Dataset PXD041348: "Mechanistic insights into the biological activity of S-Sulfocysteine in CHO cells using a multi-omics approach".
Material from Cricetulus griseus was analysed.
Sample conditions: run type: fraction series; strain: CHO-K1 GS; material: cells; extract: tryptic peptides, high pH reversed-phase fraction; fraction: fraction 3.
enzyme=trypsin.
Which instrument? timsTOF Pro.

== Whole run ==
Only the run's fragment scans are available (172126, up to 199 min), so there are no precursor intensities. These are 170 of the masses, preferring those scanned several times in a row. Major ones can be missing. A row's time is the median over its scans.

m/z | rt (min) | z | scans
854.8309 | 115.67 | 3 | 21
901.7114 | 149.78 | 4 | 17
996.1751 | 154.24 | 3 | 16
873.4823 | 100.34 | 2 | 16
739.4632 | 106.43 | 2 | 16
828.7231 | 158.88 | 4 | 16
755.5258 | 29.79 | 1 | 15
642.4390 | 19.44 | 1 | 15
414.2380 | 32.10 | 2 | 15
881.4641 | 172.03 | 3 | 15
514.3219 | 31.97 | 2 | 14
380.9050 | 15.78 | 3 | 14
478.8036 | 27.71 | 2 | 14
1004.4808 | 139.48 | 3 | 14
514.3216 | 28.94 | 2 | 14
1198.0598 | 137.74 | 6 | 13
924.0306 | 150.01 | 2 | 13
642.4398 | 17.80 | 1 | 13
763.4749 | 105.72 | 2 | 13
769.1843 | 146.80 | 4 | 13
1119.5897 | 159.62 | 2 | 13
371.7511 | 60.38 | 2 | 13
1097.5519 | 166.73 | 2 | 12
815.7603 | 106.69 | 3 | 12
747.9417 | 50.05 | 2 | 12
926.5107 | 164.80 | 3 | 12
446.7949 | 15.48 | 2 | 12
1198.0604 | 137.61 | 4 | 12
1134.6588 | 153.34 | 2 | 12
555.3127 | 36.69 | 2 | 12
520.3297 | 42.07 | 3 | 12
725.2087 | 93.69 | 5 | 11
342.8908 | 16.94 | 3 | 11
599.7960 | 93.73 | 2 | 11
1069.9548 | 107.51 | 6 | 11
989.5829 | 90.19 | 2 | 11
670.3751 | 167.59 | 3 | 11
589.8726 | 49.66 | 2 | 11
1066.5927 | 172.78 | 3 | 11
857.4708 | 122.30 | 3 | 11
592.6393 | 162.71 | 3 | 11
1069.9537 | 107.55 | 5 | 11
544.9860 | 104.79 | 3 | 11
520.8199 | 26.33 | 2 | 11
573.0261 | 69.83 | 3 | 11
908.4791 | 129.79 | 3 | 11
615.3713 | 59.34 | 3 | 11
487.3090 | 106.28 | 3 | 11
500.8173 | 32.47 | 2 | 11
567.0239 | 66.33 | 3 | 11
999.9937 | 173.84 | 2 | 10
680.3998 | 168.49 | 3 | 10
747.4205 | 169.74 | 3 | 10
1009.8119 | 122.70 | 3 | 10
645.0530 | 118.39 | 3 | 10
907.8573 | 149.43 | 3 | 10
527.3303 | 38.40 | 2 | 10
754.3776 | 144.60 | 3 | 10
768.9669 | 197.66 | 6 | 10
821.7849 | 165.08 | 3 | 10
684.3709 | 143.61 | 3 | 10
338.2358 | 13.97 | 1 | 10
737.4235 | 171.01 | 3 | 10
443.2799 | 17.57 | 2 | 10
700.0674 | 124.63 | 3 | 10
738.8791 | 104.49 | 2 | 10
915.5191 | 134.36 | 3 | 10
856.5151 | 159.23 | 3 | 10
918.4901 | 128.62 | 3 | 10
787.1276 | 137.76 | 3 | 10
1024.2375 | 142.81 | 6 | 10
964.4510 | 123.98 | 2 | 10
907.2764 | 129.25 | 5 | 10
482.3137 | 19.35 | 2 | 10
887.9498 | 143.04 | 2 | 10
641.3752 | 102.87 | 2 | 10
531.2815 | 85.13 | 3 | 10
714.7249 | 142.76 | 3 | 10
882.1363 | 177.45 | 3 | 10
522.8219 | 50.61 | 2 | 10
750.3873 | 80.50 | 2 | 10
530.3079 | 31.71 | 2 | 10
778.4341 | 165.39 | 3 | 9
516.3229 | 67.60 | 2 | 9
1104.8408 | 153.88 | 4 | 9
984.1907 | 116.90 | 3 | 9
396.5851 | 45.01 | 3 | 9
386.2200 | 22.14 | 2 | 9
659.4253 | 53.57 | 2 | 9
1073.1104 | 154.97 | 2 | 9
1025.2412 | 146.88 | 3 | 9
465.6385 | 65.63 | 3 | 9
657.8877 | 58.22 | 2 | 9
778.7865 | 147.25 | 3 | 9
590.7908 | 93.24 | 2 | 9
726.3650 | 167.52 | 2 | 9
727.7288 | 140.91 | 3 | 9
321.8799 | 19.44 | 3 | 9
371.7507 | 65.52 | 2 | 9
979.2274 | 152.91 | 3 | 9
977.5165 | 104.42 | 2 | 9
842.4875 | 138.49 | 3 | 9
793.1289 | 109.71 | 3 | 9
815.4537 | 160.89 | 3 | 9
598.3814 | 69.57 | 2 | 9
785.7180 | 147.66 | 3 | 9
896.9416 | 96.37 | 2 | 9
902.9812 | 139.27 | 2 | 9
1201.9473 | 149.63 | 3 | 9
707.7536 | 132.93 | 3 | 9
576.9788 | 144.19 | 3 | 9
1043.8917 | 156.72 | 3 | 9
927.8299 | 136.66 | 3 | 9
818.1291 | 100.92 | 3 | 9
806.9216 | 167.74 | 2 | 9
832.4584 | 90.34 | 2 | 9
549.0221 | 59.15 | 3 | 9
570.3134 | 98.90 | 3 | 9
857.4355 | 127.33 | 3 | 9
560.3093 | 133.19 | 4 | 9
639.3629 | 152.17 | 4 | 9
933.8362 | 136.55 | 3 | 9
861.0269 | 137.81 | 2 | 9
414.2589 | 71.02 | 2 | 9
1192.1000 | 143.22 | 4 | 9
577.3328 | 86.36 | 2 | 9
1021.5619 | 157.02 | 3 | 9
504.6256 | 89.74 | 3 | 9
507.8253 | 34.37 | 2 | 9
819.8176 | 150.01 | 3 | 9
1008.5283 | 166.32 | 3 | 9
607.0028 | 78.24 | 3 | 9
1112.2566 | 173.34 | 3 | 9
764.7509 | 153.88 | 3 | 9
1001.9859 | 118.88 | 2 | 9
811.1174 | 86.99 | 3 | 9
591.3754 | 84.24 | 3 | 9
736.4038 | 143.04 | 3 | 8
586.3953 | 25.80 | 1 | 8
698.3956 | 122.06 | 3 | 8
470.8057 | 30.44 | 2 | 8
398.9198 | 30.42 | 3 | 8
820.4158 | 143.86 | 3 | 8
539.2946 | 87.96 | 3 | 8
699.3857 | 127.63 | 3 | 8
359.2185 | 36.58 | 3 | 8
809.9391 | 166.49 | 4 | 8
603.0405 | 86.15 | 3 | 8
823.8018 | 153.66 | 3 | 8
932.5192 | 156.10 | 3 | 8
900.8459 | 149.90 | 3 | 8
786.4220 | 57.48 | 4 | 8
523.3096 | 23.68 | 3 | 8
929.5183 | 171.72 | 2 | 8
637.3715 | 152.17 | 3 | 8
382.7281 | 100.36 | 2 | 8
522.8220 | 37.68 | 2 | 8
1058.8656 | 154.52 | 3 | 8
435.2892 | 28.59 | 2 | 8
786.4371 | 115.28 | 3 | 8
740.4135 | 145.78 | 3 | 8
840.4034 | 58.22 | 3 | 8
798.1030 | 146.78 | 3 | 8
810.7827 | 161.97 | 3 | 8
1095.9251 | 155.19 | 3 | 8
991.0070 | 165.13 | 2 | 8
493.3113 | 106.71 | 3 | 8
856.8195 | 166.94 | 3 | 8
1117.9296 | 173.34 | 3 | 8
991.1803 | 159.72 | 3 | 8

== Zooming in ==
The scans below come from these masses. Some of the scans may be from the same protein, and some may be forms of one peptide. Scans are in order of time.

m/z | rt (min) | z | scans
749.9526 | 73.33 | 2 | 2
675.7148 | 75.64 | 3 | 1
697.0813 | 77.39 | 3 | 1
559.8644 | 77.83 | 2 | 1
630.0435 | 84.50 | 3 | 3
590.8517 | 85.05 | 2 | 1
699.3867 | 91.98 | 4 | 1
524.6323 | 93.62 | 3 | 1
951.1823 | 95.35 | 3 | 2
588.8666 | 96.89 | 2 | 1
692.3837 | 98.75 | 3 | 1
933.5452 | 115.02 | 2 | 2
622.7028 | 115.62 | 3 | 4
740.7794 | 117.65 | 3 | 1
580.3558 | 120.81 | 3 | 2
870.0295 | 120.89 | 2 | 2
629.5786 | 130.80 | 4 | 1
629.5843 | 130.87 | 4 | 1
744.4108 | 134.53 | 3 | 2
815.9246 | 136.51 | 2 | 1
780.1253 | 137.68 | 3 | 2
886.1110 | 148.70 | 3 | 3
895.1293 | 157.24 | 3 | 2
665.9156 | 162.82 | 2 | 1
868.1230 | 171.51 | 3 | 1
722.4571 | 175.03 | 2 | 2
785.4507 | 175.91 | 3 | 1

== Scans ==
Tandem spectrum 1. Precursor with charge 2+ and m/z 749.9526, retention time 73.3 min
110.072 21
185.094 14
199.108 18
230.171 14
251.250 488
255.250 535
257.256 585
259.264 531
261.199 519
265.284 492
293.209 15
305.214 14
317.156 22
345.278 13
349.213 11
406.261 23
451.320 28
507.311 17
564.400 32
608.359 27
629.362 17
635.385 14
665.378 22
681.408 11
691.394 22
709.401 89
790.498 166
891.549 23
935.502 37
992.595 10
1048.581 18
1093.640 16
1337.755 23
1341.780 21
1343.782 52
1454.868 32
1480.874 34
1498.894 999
Annotation: y1 451.320, y2 564.400, y4 790.498, y5 891.549, y6 992.595, y7 1093.640, b1 406.261, b2 507.311, b3 608.359, b4 709.401, b6 935.502, b7 1048.581, b4-H2O 691.394, a4 681.408, precursor 1498.894, intact tag 305.214
Sequence: [+304.2071]-TTTTPEIK[+304.2071]
Assignment confidence: 90%
From: Microtubule-associated protein 1B (Map1b, A0A8C2MBL3)

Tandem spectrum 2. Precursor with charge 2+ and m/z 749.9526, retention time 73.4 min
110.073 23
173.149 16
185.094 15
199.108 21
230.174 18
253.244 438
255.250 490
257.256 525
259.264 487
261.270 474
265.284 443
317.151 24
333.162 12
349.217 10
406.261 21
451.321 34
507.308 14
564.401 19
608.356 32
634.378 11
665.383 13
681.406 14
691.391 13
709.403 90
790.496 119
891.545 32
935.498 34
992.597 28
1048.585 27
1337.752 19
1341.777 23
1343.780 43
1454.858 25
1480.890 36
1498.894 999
Same precursor as scan 1 and at about the same time. Recurring here: scan 1's b4, b6, b7, y1, y2, y4, y5 and y6.
Annotation: y1 451.321, y2 564.401, y4 790.496, y5 891.545, y6 992.597, b1 406.261, b2 507.308, b3 608.356, b4 709.403, b6 935.498, b7 1048.585, b4-H2O 691.391, a4 681.406, precursor 1498.894
Sequence: [+304.2071]-TTTTPEIK[+304.2071]
Assignment confidence: 90%
From: Microtubule-associated protein 1B (Map1b, A0A8C2MBL3)

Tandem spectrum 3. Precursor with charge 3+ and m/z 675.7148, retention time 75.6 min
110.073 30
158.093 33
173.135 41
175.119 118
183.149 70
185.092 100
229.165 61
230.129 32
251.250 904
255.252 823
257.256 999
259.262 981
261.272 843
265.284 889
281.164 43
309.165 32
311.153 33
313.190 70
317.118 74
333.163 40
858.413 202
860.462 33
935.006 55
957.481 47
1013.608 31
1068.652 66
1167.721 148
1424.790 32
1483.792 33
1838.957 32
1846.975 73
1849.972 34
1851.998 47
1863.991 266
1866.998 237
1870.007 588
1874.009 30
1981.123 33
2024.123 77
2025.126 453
Annotation: y1 175.119, y7 858.413, y8 957.481, b4 1068.652, b5 1167.721, y1-NH3 158.093, precursor 2025.126
Sequence: [+304.2071]-TTEK[+304.2071]VPC[+57.0215]SPLER
Assignment confidence: 90%
From: Condensin complex subunit 1 (Ncapd2, G3GUM5)

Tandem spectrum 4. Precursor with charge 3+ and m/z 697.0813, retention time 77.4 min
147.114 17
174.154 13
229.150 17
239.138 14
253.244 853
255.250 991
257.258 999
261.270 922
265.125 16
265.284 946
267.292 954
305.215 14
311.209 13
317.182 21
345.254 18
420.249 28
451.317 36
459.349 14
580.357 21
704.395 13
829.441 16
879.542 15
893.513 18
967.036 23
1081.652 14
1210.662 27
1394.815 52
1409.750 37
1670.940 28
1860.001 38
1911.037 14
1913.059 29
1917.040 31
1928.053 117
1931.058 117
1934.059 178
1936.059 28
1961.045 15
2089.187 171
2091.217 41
Annotation: y1 451.317, y2 580.357, y5 879.542, b1 420.249, b4 1081.652, b5 1210.662, intact tag 305.215
Sequence: [+304.2071]-DK[+304.2071]QTESLVEK[+304.2071]
Assignment confidence: 90%
From: Condensin complex subunit 1 (Ncapd2, G3GUM5)

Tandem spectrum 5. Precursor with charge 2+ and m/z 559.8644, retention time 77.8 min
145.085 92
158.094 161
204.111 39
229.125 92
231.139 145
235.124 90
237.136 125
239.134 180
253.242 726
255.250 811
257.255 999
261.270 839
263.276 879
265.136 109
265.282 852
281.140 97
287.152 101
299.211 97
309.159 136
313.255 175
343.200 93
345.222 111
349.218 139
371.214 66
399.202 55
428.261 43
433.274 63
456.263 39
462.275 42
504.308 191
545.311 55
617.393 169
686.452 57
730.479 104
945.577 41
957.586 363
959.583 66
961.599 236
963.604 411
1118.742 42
Annotation: y6 686.452, b1 433.274, b2 504.308, b3 617.393, b4 730.479, y1-NH3 158.094, y5-H2O^2 299.211
Sequence: [+304.2071]-QAIILTR
Assignment confidence: 90%
From: Condensin complex subunit 1 (Ncapd2, G3GUM5)

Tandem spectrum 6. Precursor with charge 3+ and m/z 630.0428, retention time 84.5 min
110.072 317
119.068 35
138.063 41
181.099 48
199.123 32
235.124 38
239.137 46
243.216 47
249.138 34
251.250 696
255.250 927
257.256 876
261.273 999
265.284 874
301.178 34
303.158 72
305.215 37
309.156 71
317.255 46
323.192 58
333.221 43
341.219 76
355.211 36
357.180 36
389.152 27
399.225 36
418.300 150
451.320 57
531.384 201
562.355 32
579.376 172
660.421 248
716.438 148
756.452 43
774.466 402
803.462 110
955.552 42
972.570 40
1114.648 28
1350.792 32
Annotation: y1 451.320, y2 579.376, y3 716.438, y4 803.462, y7 1114.648, b1 418.300, b2 531.384, b3 660.421, b4 774.466, b6 972.570, y2-NH3 562.355, b4-H2O 756.452, b6-NH3 955.552, PTIS internal 399.225, imm H 110.072, intact tag 305.215
Sequence: [+304.2071]-LLENPTISHQK[+304.2071]
Assignment confidence: 99%
From: Condensin complex subunit 1 (Ncapd2, G3GUM5)

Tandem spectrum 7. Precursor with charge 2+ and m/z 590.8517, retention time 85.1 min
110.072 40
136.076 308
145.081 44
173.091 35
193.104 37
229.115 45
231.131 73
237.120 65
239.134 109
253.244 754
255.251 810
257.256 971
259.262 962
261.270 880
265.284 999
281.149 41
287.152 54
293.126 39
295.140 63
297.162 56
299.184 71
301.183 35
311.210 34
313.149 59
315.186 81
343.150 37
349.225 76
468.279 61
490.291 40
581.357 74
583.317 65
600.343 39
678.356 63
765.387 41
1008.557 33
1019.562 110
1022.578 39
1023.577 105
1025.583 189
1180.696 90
Annotation: none made
Sequence: none found

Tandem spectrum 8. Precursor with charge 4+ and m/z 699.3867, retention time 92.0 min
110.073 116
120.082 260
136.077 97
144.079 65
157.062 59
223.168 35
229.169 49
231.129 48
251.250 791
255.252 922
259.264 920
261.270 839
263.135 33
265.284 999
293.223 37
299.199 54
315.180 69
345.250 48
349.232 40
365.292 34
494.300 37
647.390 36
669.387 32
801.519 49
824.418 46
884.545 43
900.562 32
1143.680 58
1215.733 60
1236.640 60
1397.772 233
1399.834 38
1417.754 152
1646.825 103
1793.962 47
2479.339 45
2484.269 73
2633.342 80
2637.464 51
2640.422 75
Annotation: y4 801.519, b5 900.562, b6^2 494.300, b10 1417.754, b12 1646.825, b3-NH3 669.387, precursor^2 1397.772, imm F 120.082
Sequence: [+304.2071]-RQPLTSIDSDNDFVTPK[+304.2071]PR
Assignment confidence: 90%
From: Condensin complex subunit 1 (Ncapd2, G3GUM5)

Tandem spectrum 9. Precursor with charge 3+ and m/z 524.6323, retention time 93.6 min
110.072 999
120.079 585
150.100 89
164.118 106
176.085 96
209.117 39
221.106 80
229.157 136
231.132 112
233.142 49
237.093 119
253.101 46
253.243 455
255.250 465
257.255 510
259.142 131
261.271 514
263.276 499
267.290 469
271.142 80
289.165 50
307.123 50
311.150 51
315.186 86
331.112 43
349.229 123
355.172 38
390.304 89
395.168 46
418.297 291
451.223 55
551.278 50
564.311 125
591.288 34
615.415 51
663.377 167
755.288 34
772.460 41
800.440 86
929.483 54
Annotation: y3 451.223, y4 564.311, y5 663.377, y6 800.440, y7 929.483, b1 418.297, b4 772.460, a1 390.304, a3 615.415, QEH internal 395.168, PQEHV internal 591.288, imm H 110.072, imm F 120.079
Sequence: [+304.2071]-LPQEHVLFER
Assignment confidence: 99%
From: Condensin complex subunit 1 (Ncapd2, G3GUM5)

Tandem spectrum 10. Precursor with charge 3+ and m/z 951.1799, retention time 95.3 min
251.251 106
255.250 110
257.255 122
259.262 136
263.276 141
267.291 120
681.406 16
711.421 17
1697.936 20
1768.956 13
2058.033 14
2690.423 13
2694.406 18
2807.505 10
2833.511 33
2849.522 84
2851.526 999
Annotation: y3 681.406, b10 1697.936, b11 1768.956, b13 2058.033, precursor 2851.526
Sequence: [+304.2071]-TIK[+304.2071]PQEDGGYAC[+57.0215]EITEK[+304.2071]
Assignment confidence: 90%
From: Microtubule-associated protein 1B (Map1b, A0A8C2MBL3)

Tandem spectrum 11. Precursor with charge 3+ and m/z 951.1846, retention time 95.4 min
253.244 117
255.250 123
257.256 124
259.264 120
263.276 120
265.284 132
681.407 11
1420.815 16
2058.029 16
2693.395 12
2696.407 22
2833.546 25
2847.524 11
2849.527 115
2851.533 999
Annotation: y3 681.407, b7 1420.815, b13 2058.029, precursor 2851.533
Sequence: [+304.2071]-TIK[+304.2071]PQEDGGYAC[+57.0215]EITEK[+304.2071]
Assignment confidence: 60%
From: Microtubule-associated protein 1B (Map1b, A0A8C2MBL3), if the peptide is right

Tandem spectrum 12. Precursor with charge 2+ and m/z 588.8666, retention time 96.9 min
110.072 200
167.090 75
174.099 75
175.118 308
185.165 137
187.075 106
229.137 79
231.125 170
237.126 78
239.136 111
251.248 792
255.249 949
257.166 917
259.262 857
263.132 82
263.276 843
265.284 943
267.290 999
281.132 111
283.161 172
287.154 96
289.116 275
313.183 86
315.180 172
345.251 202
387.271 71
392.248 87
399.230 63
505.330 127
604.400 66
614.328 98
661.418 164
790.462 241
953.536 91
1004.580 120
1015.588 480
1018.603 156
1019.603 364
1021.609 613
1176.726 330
Annotation: y1 175.118, y3 387.271, b1 392.248, b2 505.330, b3 604.400, b4 661.418, b5 790.462, precursor 1176.726
Sequence: [+304.2071]-SIVGEIVR
Assignment confidence: 90%
From: Condensin complex subunit 1 (Ncapd2, G3GUM5)

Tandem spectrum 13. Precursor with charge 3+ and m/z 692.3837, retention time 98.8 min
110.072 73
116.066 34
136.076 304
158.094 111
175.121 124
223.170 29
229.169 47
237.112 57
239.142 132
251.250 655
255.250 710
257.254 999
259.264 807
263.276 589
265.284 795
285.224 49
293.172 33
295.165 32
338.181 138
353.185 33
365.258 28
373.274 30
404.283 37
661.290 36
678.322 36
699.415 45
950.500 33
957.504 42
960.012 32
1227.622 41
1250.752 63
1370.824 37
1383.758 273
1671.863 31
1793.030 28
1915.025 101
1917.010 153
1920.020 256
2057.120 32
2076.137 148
Annotation: y1 175.121, y2 338.181, y5 678.322, y11 1671.863, b1 404.283, b6 1250.752, b7^2 699.415, y1-NH3 158.094, y5-NH3 661.290, imm Y 136.076
Sequence: [+304.2071]-VGLDEK[+304.2071]FPQDYR
Assignment confidence: 90%
From: Condensin complex subunit 1 (Ncapd2, G3GUM5)

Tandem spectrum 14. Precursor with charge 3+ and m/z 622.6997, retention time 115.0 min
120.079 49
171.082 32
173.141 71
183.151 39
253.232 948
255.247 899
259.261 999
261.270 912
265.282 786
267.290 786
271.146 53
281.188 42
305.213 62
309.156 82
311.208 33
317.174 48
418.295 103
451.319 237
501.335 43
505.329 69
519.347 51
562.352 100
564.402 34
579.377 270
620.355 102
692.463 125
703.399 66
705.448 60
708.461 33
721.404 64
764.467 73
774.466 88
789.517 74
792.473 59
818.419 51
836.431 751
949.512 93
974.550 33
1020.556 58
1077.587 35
Annotation: y1 451.319, y2 579.377, y3 692.463, y4 789.517, b1 418.295, b2 505.329, b3 620.355, b4 721.404, b5 836.431, b6 949.512, b7 1020.556, b8 1077.587, y2-NH3 562.352, b4-H2O 703.399, b5-H2O 818.419, intact tag 305.213
Sequence: [+304.2071]-LSDTDLAGPLQK[+304.2071]
Assignment confidence: 99%
From: Condensin complex subunit 1 (Ncapd2, G3GUM5)

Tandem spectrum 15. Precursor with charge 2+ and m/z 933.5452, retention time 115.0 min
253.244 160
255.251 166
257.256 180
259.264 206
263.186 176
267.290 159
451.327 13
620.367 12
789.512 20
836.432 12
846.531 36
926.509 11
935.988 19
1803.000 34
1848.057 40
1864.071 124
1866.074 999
Same neutral mass as scan 14, at another charge and at about the same time. The peaks in common include that scan's b3, b5, y1 and y4.
Annotation: y1 451.327, y4 789.512, y5 846.531, b3 620.367, b5 836.432, precursor 1866.074
Sequence: [+304.2071]-LSDTDLAGPLQK[+304.2071]
Assignment confidence: 90%
From: Condensin complex subunit 1 (Ncapd2, G3GUM5)

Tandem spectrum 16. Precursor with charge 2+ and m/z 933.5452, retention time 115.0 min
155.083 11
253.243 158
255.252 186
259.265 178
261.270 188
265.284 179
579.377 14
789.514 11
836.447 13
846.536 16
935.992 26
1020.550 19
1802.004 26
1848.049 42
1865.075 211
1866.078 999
Same neutral mass as scan 14, in a different charge state and at about the same time. Recurring here: that scan's b7, y2 and y4.
Annotation: y2 579.377, y4 789.514, y5 846.536, b7 1020.550, precursor 1866.078
Sequence: [+304.2071]-LSDTDLAGPLQK[+304.2071]
Assignment confidence: 90%
From: Condensin complex subunit 1 (Ncapd2, G3GUM5)

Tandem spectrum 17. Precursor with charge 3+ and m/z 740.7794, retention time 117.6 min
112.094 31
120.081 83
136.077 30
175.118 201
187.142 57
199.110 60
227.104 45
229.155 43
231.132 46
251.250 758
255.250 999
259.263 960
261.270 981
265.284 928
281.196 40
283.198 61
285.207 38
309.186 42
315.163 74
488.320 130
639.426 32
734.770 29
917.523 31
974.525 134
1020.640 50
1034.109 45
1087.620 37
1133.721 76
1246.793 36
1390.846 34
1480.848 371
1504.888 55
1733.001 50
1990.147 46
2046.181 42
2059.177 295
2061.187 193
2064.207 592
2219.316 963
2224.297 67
Annotation: y1 175.118, y4 488.320, y8 917.523, y9 974.525, y10 1087.620, b4 1020.640, b5 1133.721, b6 1246.793, b8 1390.846, b9 1504.888, b11 1733.001, b14 2046.181, precursor-H2O^3 734.770
Sequence: [+304.2071]-GK[+304.2071]PEIIGSNLDTLVR
Assignment confidence: 90%
From: Condensin complex subunit 1 (Ncapd2, G3GUM5)

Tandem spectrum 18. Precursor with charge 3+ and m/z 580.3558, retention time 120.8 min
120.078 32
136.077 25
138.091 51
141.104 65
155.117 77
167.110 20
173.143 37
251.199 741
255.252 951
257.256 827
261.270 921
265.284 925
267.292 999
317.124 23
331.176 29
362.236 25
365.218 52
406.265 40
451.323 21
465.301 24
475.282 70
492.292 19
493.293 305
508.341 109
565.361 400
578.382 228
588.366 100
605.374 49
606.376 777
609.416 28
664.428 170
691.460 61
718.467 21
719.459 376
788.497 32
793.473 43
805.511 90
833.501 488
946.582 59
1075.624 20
Annotation: y1 451.323, y2 508.341, y3 565.361, y4 664.428, y5 793.473, b1 406.265, b2 493.293, b3 606.376, b4 719.459, b5 833.501, b6 946.582, b7 1075.624, b2-H2O 475.282, b3-H2O 588.366, a2 465.301, a3 578.382, a4 691.460, a5 805.511
Sequence: [+304.2071]-TSLINLEVGGK[+304.2071]
Assignment confidence: 99%
From: Condensin complex subunit 1 (Ncapd2, G3GUM5)

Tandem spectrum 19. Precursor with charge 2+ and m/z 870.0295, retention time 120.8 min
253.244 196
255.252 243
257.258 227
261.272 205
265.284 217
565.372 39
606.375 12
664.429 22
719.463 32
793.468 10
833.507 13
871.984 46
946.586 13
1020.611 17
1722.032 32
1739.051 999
The same neutral mass as scan 18, in a different charge state and at about the same time. Shared peaks include that scan's b3, b4, b5, b6, y3, y4 and y5.
Annotation: y3 565.372, y4 664.429, y5 793.468, y7 1020.611, b3 606.375, b4 719.463, b5 833.507, b6 946.586, precursor 1739.051
Sequence: [+304.2071]-TSLINLEVGGK[+304.2071]
Assignment confidence: 90%
From: Condensin complex subunit 1 (Ncapd2, G3GUM5)

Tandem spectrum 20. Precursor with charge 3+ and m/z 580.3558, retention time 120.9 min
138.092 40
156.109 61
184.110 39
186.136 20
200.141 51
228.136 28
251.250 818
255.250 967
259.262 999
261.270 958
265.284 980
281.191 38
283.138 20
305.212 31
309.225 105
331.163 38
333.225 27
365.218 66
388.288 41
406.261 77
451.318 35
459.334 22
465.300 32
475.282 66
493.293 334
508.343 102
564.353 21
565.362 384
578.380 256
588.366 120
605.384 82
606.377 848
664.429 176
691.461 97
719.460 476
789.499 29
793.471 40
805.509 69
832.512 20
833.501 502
The same precursor as scan 18 and at about the same time. The peaks in common include scan 18's b3, b4, b5, y1, y2, y3, y4 and y5.
Annotation: y1 451.318, y2 508.343, y3 565.362, y4 664.429, y5 793.471, b1 406.261, b2 493.293, b3 606.377, b4 719.460, b5 833.501, b2-H2O 475.282, b3-H2O 588.366, a2 465.300, a3 578.380, a4 691.461, a5 805.509, intact tag 305.212
Sequence: [+304.2071]-TSLINLEVGGK[+304.2071]
Assignment confidence: 99%
From: Condensin complex subunit 1 (Ncapd2, G3GUM5)

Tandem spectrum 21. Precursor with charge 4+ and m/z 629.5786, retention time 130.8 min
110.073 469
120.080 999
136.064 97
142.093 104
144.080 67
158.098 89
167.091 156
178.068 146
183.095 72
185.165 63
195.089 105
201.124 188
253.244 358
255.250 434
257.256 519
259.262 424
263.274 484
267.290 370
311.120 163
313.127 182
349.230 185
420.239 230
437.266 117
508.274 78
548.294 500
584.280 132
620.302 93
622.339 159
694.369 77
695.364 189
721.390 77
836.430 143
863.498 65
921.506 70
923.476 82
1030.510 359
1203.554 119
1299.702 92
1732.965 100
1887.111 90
Annotation: y5 622.339, y6 721.390, y7 836.430, y9 1030.510, y10^2 584.280, b1 420.239, b2 548.294, b3 695.364, b5 923.476, imm H 110.073, imm F 120.080
Sequence: [+304.2071]-DQFLDILQAHGHDVNSFVR
Assignment confidence: 99%
From: Condensin complex subunit 1 (Ncapd2, G3GUM5)

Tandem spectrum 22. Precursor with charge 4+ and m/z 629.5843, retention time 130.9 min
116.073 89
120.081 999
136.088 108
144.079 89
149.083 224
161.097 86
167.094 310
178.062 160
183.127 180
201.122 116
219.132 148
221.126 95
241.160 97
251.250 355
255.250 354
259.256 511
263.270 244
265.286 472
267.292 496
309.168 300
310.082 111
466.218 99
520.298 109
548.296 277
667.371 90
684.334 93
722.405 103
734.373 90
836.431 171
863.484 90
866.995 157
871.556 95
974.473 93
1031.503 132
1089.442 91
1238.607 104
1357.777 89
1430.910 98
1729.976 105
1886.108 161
Annotation: y7 836.431, y11 1238.607, b2 548.296, a2 520.298, a3 667.371, imm F 120.081
Sequence: [+304.2071]-DQFLDILQAHGHDVNSFVR
Assignment confidence: 60%
From: Condensin complex subunit 1 (Ncapd2, G3GUM5), if the peptide is right

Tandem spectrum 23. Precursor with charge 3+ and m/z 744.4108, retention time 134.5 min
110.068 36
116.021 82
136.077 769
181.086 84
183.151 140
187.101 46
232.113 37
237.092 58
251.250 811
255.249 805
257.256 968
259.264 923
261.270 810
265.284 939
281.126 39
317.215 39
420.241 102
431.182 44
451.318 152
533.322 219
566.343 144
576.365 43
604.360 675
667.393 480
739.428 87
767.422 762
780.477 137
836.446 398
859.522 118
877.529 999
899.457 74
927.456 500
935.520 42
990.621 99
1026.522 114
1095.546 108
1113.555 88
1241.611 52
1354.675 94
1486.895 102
Annotation: y1 451.318, y2 566.343, y3 667.393, y4 780.477, y5 877.529, y6 990.621, b1 420.241, b2 533.322, b3 604.360, b4 767.422, b5 927.456, b6 1026.522, b7 1113.555, b8 1241.611, y5-H2O 859.522, b7-H2O 1095.546, a3 576.365, a4 739.428, a5 899.457, imm Y 136.077
Sequence: [+304.2071]-DLAYC[+57.0215]VSQLPLTDK[+304.2071]
Assignment confidence: 99%
From: Condensin complex subunit 1 (Ncapd2, G3GUM5)

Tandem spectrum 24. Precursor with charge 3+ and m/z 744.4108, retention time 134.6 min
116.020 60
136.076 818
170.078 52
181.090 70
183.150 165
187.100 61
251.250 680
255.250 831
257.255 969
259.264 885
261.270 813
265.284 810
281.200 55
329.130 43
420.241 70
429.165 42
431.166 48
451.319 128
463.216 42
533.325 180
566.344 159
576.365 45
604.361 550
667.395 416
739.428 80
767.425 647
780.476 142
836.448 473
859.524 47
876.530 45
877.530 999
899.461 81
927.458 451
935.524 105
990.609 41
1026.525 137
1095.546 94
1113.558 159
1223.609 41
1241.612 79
The same precursor as scan 23 and at about the same time. Recurring here: scan 23's b7, b8, y1, y2, y3, y4, y5 and y6.
Annotation: y1 451.319, y2 566.344, y3 667.395, y4 780.476, y5 877.530, y6 990.609, b1 420.241, b2 533.325, b3 604.361, b4 767.425, b5 927.458, b6 1026.525, b7 1113.558, b8 1241.612, y5-H2O 859.524, b7-H2O 1095.546, b8-H2O 1223.609, a3 576.365, a4 739.428, a5 899.461, imm Y 136.076
Sequence: [+304.2071]-DLAYC[+57.0215]VSQLPLTDK[+304.2071]
Assignment confidence: 99%
From: Condensin complex subunit 1 (Ncapd2, G3GUM5)

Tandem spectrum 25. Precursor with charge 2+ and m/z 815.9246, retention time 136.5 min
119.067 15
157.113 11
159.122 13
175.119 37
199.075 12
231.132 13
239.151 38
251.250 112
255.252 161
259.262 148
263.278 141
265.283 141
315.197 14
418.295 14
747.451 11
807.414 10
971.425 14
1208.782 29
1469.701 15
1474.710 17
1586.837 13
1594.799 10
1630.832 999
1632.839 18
Annotation: y1 175.119, y8 971.425, b1 418.295, b4 747.451, precursor-NH3^2 807.414
Sequence: [+304.2071]-LLESFENMTSR
Assignment confidence: 90%
From: Condensin complex subunit 1 (Ncapd2, G3GUM5)

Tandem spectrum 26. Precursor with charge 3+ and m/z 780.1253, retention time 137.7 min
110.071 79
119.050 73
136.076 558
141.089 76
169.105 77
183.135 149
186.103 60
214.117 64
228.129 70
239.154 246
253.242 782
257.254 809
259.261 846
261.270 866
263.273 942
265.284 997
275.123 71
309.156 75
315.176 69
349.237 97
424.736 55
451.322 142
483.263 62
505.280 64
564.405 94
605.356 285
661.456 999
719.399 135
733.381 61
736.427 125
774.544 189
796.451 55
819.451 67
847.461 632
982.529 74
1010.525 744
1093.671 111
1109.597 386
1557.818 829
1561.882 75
Annotation: y1 451.322, y2 564.405, y3 661.456, y4 774.544, b4 605.356, b5 719.399, b6 847.461, b7 1010.525, b8 1109.597, a7 982.529, GGV internal 214.117, imm Y 136.076
Sequence: [+304.2071]-SGGVNQYVVQEVLPIK[+304.2071]
Assignment confidence: 99%
From: Condensin complex subunit 1 (Ncapd2, G3GUM5)

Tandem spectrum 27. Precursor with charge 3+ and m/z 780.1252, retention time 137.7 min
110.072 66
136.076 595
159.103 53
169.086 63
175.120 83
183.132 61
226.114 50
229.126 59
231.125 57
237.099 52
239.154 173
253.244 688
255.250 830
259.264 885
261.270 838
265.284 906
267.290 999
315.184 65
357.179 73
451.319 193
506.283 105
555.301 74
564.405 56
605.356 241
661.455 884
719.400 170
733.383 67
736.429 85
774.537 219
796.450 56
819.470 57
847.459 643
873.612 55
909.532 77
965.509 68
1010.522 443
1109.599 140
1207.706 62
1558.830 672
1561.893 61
Same precursor as scan 26 and at about the same time. Recurring here: scan 26's b5, b6, b7, b8, y1, y2, y3 and y4.
Annotation: y1 451.319, y2 564.405, y3 661.455, y4 774.537, y5 873.612, b3 506.283, b4 605.356, b5 719.400, b6 847.459, b7 1010.522, b8 1109.599, VQE internal 357.179, imm Y 136.076
Sequence: [+304.2071]-SGGVNQYVVQEVLPIK[+304.2071]
Assignment confidence: 99%
From: Condensin complex subunit 1 (Ncapd2, G3GUM5)

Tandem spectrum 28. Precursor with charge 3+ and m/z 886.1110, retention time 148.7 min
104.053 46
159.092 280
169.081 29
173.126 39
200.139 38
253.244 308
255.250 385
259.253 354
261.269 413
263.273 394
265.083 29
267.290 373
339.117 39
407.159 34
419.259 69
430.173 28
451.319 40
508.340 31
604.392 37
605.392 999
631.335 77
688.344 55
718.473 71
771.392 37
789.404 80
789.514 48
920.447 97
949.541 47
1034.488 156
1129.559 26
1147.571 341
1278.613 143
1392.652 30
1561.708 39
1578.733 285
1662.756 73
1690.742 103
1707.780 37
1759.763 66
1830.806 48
Annotation: y1 451.319, y2 508.340, y3 605.392, y4 718.473, y5 789.514, y6 949.541, b1 419.259, b3 631.335, b5 789.404, b6 920.447, b7 1034.488, b8 1147.571, b9 1278.613, b10 1392.652, b11 1578.733, b12 1707.780, b5-H2O 771.392, b8-H2O 1129.559, b11-NH3 1561.708, b12-NH3 1690.742, NWE internal 430.173, imm M 104.053, imm W 159.092
Sequence: [+304.2071]-NPDGTMNLMNWEC[+57.0215]AIPGK[+304.2071]
Assignment confidence: 99%
From: SUMO-conjugating enzyme UBC9 (Ube2i, A0A8C2MT08)

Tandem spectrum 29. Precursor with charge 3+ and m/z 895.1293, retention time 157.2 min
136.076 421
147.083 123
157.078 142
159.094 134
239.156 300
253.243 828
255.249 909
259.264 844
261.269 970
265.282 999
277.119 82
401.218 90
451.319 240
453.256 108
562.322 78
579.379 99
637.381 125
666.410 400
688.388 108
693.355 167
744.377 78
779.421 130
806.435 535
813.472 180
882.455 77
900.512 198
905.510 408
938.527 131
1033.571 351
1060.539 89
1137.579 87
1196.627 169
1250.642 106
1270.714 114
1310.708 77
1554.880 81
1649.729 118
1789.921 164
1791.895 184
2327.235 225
Annotation: y1 451.319, y2 579.379, y3 666.410, y4 813.472, y5 900.512, y6 1060.539, y10^2 744.377, b2 562.322, b3 693.355, b4 806.435, b5 905.510, b6 1033.571, b7 1196.627, imm Y 136.076
Sequence: [+304.2071]-QEMLVQYLQDAC[+57.0215]SFSQK[+304.2071]
Assignment confidence: 99%
From: Condensin complex subunit 1 (Ncapd2, G3GUM5)

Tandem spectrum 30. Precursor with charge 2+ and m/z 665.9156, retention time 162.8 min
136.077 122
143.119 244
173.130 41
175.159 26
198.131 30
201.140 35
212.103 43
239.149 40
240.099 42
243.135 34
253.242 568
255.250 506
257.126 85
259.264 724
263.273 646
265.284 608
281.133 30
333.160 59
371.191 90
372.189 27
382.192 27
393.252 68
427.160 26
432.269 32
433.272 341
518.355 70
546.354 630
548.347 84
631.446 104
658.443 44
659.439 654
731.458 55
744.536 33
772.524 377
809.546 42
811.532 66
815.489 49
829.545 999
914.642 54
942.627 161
Annotation: b1 433.272, b2 546.354, b3 659.439, b4 772.524, b5 829.545, b6 942.627, y2-H2O 243.135, y3-H2O 371.191, b5-H2O 811.532, a3 631.446
Sequence: [+304.2071]-QILLGIQEL
Assignment confidence: 99%
From: SUMO-conjugating enzyme UBC9 (Ube2i, A0A8C2MT08)

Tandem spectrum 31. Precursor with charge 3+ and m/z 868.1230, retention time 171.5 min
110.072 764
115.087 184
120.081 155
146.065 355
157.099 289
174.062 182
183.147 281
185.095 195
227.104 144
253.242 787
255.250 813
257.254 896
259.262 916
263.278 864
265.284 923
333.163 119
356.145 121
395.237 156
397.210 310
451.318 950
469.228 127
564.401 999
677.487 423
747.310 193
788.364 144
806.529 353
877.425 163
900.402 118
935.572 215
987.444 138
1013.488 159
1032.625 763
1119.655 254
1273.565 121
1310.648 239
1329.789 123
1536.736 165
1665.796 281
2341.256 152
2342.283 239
Annotation: y1 451.318, y2 564.401, y3 677.487, y4 806.529, y5 935.572, y6 1032.625, y7 1119.655, y9 1329.789, y17 2342.283, b6 747.310, b10 1273.565, a1 146.065, PEE internal 356.145, PEEL internal 469.228, imm H 110.072, imm F 120.081
Sequence: [+42.0106]-MSPQNFEFHLPLSPEELLK[+304.2071]
Assignment confidence: 99%
From: Condensin complex subunit 1 (Ncapd2, G3GUM5)

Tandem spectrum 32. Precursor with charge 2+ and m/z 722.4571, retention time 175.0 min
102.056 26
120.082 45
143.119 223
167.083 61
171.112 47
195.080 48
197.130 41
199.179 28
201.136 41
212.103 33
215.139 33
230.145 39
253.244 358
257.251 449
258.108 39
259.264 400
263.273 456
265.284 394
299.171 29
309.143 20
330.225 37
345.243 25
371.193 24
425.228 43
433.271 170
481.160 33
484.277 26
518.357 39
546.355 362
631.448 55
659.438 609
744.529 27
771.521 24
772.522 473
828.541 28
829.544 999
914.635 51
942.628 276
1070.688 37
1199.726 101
Against scan 30, the neutral mass is about 113.08 Da heavier. Shared peaks include that scan's b1, b2, b3, b4, b5 and b6.
Annotation: b1 433.271, b2 546.355, b3 659.438, b4 772.522, b5 829.544, b6 942.628, b7 1070.688, b8 1199.726, y4-H2O 484.277, a2 518.357, a3 631.448, a4 744.529, a6 914.635, LG-CO internal 143.119, LG internal 171.112, QE internal 258.108, GIQ internal 299.171, IQE internal 371.193, imm E 102.056
Sequence: [+304.2071]-QILLGIQELL
Assignment confidence: 99%
From: SUMO-conjugating enzyme UBC9 (Ube2i, A0A8C2MT08)

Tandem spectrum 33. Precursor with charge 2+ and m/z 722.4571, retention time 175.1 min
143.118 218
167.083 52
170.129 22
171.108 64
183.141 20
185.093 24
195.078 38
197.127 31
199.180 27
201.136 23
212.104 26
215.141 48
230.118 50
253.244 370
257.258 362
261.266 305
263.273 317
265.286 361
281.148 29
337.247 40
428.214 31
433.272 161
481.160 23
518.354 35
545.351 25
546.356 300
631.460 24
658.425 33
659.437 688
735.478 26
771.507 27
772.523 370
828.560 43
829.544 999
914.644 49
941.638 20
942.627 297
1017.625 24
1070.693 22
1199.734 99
Same precursor as scan 32 and at about the same time. Shared peaks include scan 32's b1, b2, b3, b4, b5, b6, b7 and b8.
Annotation: b1 433.272, b2 546.356, b3 659.437, b4 772.523, b5 829.544, b6 942.627, b7 1070.693, b8 1199.734, GIQE internal 428.214
Sequence: [+304.2071]-QILLGIQELL
Assignment confidence: 99%
From: SUMO-conjugating enzyme UBC9 (Ube2i, A0A8C2MT08)

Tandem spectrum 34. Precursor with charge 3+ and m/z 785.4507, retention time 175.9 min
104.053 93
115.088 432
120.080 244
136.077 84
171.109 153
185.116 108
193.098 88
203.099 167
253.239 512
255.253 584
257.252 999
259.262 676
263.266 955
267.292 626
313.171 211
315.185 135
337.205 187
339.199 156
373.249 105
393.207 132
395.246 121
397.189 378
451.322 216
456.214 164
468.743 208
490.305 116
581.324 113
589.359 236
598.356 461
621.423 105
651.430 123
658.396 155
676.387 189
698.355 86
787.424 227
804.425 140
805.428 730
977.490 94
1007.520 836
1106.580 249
Annotation: y4 373.249, y6 598.356, b3 589.359, b4 676.387, b5 805.428, b7 1007.520, b8 1106.580, y6-NH3 581.324, b4-H2O 658.396, b5-H2O 787.424, PQI internal 339.199, imm M 104.053
Sequence: [+304.2071]-GQVSEMAVLLIDPVPQIGAL
Assignment confidence: 90%
From: Condensin complex subunit 1 (Ncapd2, G3GUM5)

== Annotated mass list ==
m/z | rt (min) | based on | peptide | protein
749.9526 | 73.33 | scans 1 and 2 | [+304.2071]-TTTTPEIK[+304.2071] | Map1b
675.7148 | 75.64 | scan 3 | [+304.2071]-TTEK[+304.2071]VPC[+57.0215]SPLER | Ncapd2
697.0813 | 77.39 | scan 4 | [+304.2071]-DK[+304.2071]QTESLVEK[+304.2071] | Ncapd2
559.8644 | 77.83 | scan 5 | [+304.2071]-QAIILTR | Ncapd2
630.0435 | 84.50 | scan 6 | [+304.2071]-LLENPTISHQK[+304.2071] | Ncapd2
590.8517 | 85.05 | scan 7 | no label | -
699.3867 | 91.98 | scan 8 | [+304.2071]-RQPLTSIDSDNDFVTPK[+304.2071]PR | Ncapd2
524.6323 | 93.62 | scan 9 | [+304.2071]-LPQEHVLFER | Ncapd2
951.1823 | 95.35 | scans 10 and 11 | [+304.2071]-TIK[+304.2071]PQEDGGYAC[+57.0215]EITEK[+304.2071] | Map1b
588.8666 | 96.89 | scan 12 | [+304.2071]-SIVGEIVR | Ncapd2
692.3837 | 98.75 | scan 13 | [+304.2071]-VGLDEK[+304.2071]FPQDYR | Ncapd2
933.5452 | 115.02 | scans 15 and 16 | [+304.2071]-LSDTDLAGPLQK[+304.2071] | Ncapd2
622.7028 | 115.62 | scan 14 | [+304.2071]-LSDTDLAGPLQK[+304.2071] | Ncapd2
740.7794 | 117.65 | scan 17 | [+304.2071]-GK[+304.2071]PEIIGSNLDTLVR | Ncapd2
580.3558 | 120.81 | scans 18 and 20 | [+304.2071]-TSLINLEVGGK[+304.2071] | Ncapd2
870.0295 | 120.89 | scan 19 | [+304.2071]-TSLINLEVGGK[+304.2071] | Ncapd2
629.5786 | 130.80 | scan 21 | [+304.2071]-DQFLDILQAHGHDVNSFVR | Ncapd2
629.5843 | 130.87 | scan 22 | [+304.2071]-DQFLDILQAHGHDVNSFVR (uncertain) | Ncapd2, if the peptide is right
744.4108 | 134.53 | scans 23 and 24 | [+304.2071]-DLAYC[+57.0215]VSQLPLTDK[+304.2071] | Ncapd2
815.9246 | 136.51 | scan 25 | [+304.2071]-LLESFENMTSR | Ncapd2
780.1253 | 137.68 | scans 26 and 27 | [+304.2071]-SGGVNQYVVQEVLPIK[+304.2071] | Ncapd2
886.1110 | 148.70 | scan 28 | [+304.2071]-NPDGTMNLMNWEC[+57.0215]AIPGK[+304.2071] | Ube2i
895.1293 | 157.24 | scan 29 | [+304.2071]-QEMLVQYLQDAC[+57.0215]SFSQK[+304.2071] | Ncapd2
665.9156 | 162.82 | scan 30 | [+304.2071]-QILLGIQEL | Ube2i
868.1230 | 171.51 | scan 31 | [+42.0106]-MSPQNFEFHLPLSPEELLK[+304.2071] | Ncapd2
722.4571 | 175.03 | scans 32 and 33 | [+304.2071]-QILLGIQELL | Ube2i
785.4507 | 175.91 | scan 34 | [+304.2071]-GQVSEMAVLLIDPVPQIGAL | Ncapd2

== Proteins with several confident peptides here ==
- Scans 1, 2 and 10: 2 peptides of Microtubule-associated protein 1B (Map1b, A0A8C2MBL3). These scans cover residues 1923-1939 and 2296-2303 of its 2462 residues. Scan 11 may belong here too.
- Scans 3, 4, 5, 6, 8, 9, 12, 13, 14, 15, 16, 17, 18, 19, 20, 21, 23, 24, 25, 26, 27, 29, 31 and 34: 18 peptides of Condensin complex subunit 1 (Ncapd2, G3GUM5). These scans cover residues 1-35, 127-148, 205-215, 273-280, 363-381, 441-452, 530-536, 608-624, 751-762, 775-801, 830-839, 1119-1138, 1190-1199, 1215-1228 and 1315-1333 of its 1391 residues. Scan 22 may belong here too.
- Scans 28, 30, 32 and 33: 3 peptides of SUMO-conjugating enzyme UBC9 (Ube2i, A0A8C2MT08). These scans cover residues 31-48 and 111-120 of its 158 residues.